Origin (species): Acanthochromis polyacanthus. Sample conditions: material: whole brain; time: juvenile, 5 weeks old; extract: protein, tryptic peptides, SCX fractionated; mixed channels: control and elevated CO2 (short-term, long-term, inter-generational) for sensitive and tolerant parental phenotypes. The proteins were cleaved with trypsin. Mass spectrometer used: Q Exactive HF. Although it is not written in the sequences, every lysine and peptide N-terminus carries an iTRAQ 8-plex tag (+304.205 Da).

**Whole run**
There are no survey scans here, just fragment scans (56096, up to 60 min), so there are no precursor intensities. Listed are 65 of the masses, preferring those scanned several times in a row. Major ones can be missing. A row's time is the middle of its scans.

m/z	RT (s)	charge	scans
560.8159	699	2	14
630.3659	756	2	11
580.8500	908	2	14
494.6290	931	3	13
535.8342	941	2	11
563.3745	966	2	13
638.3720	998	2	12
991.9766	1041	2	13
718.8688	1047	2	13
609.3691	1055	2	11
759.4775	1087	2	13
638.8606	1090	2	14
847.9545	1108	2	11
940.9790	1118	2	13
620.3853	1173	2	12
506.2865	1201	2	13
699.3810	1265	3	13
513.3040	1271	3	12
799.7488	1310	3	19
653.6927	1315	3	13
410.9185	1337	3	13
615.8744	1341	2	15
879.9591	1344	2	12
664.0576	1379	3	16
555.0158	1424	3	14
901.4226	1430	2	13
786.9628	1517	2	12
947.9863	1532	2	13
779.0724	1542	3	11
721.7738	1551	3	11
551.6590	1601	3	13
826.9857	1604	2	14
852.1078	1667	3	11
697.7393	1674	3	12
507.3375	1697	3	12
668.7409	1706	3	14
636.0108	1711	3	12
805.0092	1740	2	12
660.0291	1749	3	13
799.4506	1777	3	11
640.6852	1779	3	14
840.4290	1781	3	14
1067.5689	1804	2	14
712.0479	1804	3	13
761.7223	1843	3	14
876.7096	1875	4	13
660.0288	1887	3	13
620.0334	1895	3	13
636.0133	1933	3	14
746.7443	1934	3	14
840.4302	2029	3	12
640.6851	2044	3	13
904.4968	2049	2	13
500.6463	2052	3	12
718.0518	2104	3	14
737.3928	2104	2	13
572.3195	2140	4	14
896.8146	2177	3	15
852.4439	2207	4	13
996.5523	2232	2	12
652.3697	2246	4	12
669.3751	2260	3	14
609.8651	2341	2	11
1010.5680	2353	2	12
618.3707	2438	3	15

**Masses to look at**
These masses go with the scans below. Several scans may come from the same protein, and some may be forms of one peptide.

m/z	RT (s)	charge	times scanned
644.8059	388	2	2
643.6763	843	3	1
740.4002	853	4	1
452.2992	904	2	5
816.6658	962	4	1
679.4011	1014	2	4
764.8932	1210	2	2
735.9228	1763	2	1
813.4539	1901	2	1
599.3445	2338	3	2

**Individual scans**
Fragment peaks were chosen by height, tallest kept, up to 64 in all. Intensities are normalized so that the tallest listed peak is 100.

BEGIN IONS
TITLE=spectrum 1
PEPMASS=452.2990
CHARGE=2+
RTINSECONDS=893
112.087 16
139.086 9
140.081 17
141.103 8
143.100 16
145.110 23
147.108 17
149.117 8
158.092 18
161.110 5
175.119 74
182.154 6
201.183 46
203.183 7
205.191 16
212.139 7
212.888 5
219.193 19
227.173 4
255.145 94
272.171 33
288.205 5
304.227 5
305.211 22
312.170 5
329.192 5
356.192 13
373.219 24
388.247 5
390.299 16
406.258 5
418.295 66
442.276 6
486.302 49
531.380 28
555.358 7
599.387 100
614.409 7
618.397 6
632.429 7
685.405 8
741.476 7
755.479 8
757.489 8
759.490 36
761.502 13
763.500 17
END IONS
Plausible peptides: none found

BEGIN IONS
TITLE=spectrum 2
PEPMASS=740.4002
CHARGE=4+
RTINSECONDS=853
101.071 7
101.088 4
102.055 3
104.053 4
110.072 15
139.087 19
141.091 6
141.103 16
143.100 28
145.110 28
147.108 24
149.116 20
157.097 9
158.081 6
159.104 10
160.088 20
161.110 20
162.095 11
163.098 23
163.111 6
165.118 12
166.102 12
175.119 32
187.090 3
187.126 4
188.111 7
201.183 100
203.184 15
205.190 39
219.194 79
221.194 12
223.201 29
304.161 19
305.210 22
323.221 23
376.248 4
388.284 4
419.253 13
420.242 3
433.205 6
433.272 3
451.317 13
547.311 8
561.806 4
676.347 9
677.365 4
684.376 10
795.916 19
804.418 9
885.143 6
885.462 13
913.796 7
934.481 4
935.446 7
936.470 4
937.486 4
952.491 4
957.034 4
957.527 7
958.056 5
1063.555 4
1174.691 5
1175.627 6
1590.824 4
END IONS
Plausible peptides:
1. NQEQMKPLEEKQEEER isolated at M+1 (secure)
Source protein: Proteasome 26S subunit, ATPase 1b (A0A3Q1G583)
Fragment matches:
101.071 imm. Q
102.055 imm. E
104.053 imm. M
175.119 y1
304.161 y2
305.210 cleaved tag
419.253 b1
433.205 y3
547.311 b2
561.806 y6 2+
676.347 b3
684.376 b6 2+
795.916 y10 2+
804.418 b4
885.462 b14 3+
935.446 b5
1590.824 y10

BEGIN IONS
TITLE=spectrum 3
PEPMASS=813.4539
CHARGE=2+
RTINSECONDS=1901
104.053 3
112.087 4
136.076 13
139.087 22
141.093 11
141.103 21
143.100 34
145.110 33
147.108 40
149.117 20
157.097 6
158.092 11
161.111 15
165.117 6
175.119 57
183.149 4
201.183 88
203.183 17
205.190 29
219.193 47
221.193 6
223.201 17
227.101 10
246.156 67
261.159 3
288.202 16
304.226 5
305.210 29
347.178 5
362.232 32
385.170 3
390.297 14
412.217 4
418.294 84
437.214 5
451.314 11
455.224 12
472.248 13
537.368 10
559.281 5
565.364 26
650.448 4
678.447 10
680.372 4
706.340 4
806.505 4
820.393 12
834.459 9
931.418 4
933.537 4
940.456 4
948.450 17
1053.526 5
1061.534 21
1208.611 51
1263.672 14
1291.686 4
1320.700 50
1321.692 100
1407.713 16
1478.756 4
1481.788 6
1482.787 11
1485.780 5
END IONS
Plausible peptides:
1. LFLQNFSPEAR (secure)
Source protein: Parvalbumin (A0A3Q1EKP5)
Fragment matches:
112.087 imm. R-NH3
158.092 y1-NH3
175.119 y1
246.156 y2
305.210 cleaved tag
385.170 int. SPEA
390.297 a1
418.294 b1
455.224 y4-NH3
472.248 y4
537.368 a2
559.281 y5
565.364 b2
650.448 a3
678.447 b3
806.505 b4
820.393 y7
931.418 y8-NH3
948.450 y8
1061.534 y9
1208.611 y10

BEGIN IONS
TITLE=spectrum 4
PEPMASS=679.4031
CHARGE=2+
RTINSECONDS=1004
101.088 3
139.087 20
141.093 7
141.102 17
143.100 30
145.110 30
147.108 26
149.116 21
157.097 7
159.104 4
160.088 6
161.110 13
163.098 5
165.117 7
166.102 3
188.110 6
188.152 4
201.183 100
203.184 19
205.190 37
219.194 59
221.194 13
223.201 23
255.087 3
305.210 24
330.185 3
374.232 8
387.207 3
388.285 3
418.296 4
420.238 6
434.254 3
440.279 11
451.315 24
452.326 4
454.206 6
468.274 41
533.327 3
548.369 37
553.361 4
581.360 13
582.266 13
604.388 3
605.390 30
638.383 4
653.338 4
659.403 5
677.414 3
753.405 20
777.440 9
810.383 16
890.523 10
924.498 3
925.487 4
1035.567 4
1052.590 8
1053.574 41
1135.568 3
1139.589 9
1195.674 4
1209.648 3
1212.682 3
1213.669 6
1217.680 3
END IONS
Plausible peptides:
1. YLGDGPK (secure)
Source protein: Proteasome 26S subunit, ATPase 1b (A0A3Q1G583)
Fragment matches:
305.210 cleaved tag
440.279 a1
451.315 y1
468.274 b1
548.369 y2
553.361 a2
581.360 b2
605.390 y3
638.383 b3
753.405 b4
777.440 y5
890.523 y6

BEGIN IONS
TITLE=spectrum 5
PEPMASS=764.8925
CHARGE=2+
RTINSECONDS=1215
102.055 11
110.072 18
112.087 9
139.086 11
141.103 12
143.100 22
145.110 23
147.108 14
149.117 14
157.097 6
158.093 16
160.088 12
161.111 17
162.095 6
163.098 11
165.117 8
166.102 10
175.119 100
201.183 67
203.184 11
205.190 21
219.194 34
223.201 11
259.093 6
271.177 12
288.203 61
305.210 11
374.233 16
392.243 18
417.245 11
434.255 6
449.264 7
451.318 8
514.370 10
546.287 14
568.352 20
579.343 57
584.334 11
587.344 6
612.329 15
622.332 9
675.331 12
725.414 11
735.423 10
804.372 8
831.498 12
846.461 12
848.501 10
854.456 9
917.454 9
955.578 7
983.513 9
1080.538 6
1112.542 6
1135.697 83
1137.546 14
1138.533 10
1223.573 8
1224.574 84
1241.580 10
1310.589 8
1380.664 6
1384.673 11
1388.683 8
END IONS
Plausible peptides:
1. SGYIEEEELR (secure)
Source protein: Parvalbumin (A0A3Q1EKP5)
Fragment matches:
102.055 imm. E
112.087 imm. R-NH3
158.093 y1-NH3
175.119 y1
271.177 y2-NH3
288.203 y2
305.210 cleaved tag
392.243 b1
417.245 y3
449.264 b2
546.287 y4
584.334 a3
612.329 b3
675.331 y5
725.414 b4
804.372 y6
854.456 b5
917.454 y7
1112.542 b7
1137.546 y9
1223.573 b8-H2O
1241.580 b8

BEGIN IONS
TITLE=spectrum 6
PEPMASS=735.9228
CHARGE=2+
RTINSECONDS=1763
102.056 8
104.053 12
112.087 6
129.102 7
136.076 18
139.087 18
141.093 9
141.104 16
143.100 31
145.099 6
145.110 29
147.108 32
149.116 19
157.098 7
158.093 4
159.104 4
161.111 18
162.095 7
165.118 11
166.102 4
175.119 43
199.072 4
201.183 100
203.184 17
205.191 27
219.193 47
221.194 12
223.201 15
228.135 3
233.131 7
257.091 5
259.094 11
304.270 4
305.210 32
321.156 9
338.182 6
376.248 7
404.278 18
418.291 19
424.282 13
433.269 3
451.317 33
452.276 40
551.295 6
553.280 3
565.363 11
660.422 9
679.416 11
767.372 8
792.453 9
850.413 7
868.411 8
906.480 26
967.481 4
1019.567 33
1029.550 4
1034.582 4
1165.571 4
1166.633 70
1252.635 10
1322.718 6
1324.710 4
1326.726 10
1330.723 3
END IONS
Plausible peptides:
1. FINLQNVYR (secure)
Source protein: NEDD8-activating enzyme E1 regulatory subunit (A0A3Q1GX14)
Fragment matches:
112.087 imm. R-NH3
136.076 imm. Y
158.093 y1-NH3
175.119 y1
321.156 y2-NH3
338.182 y2
424.282 a1
452.276 b1
551.295 y4
565.363 b2
679.416 b3
906.480 y7
1019.567 y8
1034.582 b6

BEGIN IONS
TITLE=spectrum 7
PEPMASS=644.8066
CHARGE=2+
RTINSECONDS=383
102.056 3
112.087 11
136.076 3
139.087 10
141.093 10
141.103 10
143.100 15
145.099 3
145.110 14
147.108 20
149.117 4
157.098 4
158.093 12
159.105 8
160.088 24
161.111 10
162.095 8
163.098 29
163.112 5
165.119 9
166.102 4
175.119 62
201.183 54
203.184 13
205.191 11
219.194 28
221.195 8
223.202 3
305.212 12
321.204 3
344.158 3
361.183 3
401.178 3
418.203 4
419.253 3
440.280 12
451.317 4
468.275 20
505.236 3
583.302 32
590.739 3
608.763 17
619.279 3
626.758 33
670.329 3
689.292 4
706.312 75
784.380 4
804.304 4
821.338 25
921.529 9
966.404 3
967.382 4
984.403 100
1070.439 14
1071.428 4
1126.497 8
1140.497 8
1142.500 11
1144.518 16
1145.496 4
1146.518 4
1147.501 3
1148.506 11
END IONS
Plausible peptides:
1. YDSNSGGER (secure)
Source protein: Proteasome 26S subunit, ATPase 1b (A0A3Q1G583)
Fragment matches:
102.056 imm. E
112.087 imm. R-NH3
136.076 imm. Y
158.093 y1-NH3
175.119 y1
305.212 cleaved tag
344.158 y3-NH3
361.183 y3
401.178 y4-NH3
418.203 y4
440.280 a1
468.275 b1
505.236 y5
583.302 b2
619.279 y6
670.329 b3
689.292 y7-NH3
706.312 y7
784.380 b4
804.304 y8-NH3
821.338 y8

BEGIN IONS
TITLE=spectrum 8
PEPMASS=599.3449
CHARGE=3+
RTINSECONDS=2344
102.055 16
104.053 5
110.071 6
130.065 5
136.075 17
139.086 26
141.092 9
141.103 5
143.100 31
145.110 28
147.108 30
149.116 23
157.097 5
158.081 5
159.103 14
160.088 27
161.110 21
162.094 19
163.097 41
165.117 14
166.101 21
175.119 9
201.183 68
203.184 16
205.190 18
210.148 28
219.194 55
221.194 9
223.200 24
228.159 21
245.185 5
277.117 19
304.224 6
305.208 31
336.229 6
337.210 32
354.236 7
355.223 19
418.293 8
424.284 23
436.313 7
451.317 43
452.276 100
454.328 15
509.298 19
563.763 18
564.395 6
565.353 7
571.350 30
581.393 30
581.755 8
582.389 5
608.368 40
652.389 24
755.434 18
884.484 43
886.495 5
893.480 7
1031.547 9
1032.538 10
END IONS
Plausible peptides:
1. FGVFEFLSNK (secure)
Source protein: Solute carrier family 25 member 1 (A0A3Q1GMX3)
Fragment matches:
102.055 imm. E
305.208 cleaved tag
424.284 a1
451.317 y1
452.276 b1
509.298 b2
565.353 y2
608.368 b3
652.389 y3
755.434 b4
884.484 b5
1031.547 b6

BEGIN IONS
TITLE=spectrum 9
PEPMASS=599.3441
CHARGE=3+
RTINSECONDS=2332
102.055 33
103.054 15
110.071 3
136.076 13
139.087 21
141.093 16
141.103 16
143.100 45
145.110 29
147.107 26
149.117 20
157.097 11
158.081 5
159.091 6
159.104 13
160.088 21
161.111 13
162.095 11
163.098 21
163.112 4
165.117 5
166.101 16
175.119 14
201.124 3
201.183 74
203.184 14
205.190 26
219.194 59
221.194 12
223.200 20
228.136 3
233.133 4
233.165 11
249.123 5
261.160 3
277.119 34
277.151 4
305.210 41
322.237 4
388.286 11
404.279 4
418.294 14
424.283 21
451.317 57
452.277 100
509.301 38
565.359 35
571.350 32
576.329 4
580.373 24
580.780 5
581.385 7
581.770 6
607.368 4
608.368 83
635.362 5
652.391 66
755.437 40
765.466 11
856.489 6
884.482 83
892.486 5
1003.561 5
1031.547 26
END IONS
Same precursor as scan 8 and at about the same time. The peaks in common include that scan's b2, b3, b4, b5, b6, y1, y2 and y3.
Plausible peptides:
1. FGVFEFLSNK (secure)
Source protein: Solute carrier family 25 member 1 (A0A3Q1GMX3)
Fragment matches:
102.055 imm. E
157.097 int. GV
201.124 int. LS
233.165 int. FL-CO
249.123 int. FE-CO
261.160 int. FL
277.119 int. FE
305.210 cleaved tag
424.283 a1
451.317 y1
452.277 b1
509.301 b2
565.359 y2
580.373 a3
608.368 b3
635.362 y3-NH3
652.391 y3
755.437 b4
856.489 a5
884.482 b5
1031.547 b6

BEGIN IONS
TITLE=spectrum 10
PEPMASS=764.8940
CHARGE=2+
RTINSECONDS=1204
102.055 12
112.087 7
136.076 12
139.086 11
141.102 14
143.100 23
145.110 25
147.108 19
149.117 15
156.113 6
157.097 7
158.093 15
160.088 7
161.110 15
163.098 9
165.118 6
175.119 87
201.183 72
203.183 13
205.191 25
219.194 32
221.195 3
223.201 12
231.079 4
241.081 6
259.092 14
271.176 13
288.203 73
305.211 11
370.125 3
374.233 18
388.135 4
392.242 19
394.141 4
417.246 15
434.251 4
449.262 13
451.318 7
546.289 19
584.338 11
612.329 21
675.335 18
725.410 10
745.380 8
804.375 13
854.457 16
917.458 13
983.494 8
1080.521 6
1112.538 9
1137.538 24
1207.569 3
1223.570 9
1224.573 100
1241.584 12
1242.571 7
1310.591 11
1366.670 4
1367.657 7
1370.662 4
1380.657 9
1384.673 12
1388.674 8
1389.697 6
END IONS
The same precursor as scan 5 and at about the same time. Recurring here: scan 5's y1, y2, y3, y4, y5, y6, y7 and y9.
Plausible peptides:
1. SGYIEEEELR (secure)
Source protein: Parvalbumin (A0A3Q1EKP5)
Fragment matches:
102.055 imm. E
112.087 imm. R-NH3
136.076 imm. Y
158.093 y1-NH3
175.119 y1
241.081 int. EE-H2O
259.092 int. EE
271.176 y2-NH3
288.203 y2
305.211 cleaved tag
370.125 int. EEE-H2O
388.135 int. EEE
392.242 b1
417.246 y3
449.262 b2
546.289 y4
584.338 a3
612.329 b3
675.335 y5
725.410 b4
804.375 y6
854.457 b5
917.458 y7
983.494 b6
1080.521 y8
1112.538 b7
1137.538 y9
1223.570 b8-H2O
1241.584 b8

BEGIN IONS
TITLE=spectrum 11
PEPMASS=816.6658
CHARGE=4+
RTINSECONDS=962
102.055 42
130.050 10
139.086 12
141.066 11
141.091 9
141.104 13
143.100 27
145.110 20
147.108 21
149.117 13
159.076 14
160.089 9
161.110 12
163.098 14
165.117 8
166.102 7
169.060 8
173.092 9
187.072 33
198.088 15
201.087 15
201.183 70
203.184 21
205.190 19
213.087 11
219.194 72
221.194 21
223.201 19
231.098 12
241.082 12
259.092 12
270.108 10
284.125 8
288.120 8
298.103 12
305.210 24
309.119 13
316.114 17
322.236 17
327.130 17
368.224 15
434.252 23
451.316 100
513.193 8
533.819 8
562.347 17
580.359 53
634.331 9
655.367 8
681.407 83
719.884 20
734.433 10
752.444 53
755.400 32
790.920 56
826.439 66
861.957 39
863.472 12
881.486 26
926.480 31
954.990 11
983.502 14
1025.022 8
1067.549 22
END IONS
Plausible peptides: unassigned
Several fragments fit a peptide of similar m/z: EAEKGGEEAAAAEGGTEGEEATEK [z=4] - y1 451.316, y2 580.359, b3 634.331, y3 681.407, y4 752.444, y5 881.486, y7 1067.549

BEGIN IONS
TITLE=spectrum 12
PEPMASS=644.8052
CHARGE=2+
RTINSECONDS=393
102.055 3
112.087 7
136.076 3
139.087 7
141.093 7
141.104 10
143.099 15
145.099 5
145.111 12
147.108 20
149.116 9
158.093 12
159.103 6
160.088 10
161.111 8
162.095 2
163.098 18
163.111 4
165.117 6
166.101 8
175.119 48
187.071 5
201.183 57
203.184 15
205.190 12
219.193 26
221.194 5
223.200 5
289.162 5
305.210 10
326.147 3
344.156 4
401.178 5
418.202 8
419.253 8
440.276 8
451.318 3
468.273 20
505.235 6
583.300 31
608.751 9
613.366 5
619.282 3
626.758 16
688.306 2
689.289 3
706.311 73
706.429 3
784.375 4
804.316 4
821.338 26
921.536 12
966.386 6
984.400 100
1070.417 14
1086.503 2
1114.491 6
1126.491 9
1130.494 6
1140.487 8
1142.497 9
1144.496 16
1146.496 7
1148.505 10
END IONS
Same precursor as scan 7 and at about the same time. The peaks in common include scan 7's b2, b4, y1, y4, y5, y6, y7 and y8.
Plausible peptides:
1. YDSNSGGER (secure)
Source protein: Proteasome 26S subunit, ATPase 1b (A0A3Q1G583)
Fragment matches:
102.055 imm. E
112.087 imm. R-NH3
136.076 imm. Y
158.093 y1-NH3
175.119 y1
305.210 cleaved tag
344.156 y3-NH3
401.178 y4-NH3
418.202 y4
440.276 a1
468.273 b1
505.235 y5
583.300 b2
619.282 y6
688.306 y7-H2O
689.289 y7-NH3
706.311 y7
784.375 b4
804.316 y8-NH3
821.338 y8
1086.503 a8
1114.491 b8

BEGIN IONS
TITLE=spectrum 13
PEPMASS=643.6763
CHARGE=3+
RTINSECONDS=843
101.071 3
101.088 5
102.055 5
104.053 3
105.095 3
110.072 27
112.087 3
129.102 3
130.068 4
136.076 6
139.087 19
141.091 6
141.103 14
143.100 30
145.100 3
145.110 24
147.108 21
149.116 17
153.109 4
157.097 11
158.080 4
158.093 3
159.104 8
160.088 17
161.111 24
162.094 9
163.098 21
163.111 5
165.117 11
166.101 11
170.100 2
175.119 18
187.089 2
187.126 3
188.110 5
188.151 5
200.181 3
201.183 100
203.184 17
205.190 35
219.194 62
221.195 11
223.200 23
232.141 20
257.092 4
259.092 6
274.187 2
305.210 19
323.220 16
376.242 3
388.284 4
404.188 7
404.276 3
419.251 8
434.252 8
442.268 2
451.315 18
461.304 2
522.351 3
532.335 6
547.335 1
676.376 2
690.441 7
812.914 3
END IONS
Plausible peptides:
1. NLMAAGDKDGDGR isolated at M+1 (uncertain)
Source protein: Parvalbumin (A0A3Q1EKP5), if the peptide is right
Fragment matches:
104.053 imm. M
112.087 imm. R-NH3
158.093 y1-NH3
175.119 y1
232.141 y2
305.210 cleaved tag
404.188 y4
419.251 b1
532.335 b2

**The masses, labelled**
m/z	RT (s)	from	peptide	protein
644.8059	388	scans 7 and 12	YDSNSGGER	Proteasome 26S subunit, ATPase 1b (A0A3Q1G583)
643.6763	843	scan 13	NLMAAGDKDGDGR isolated at M+1 (only a guess)	Parvalbumin (A0A3Q1EKP5), if the peptide is right
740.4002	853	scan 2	NQEQMKPLEEKQEEER isolated at M+1	Proteasome 26S subunit, ATPase 1b (A0A3Q1G583)
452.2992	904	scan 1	unlabelled	-
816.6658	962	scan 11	unlabelled	-
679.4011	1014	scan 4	YLGDGPK	Proteasome 26S subunit, ATPase 1b (A0A3Q1G583)
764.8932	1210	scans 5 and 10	SGYIEEEELR	Parvalbumin (A0A3Q1EKP5)
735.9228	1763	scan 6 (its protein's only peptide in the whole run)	FINLQNVYR	NEDD8-activating enzyme E1 regulatory subunit (A0A3Q1GX14) (rests on one peptide)
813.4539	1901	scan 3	LFLQNFSPEAR	Parvalbumin (A0A3Q1EKP5)
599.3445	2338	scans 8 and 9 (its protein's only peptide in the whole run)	FGVFEFLSNK	Solute carrier family 25 member 1 (A0A3Q1GMX3) (rests on one peptide)

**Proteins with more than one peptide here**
- Scans 2, 4, 7 and 12: 3 peptides of Proteasome 26S subunit, ATPase 1b (A0A3Q1G583). These scans cover residues 81-96, 259-265 and 295-303 of its 346 residues.
- Scans 3, 5 and 10: 2 peptides of Parvalbumin (A0A3Q1EKP5). These scans cover residues 133-153 of its 185 residues. Scan 13 may belong here too.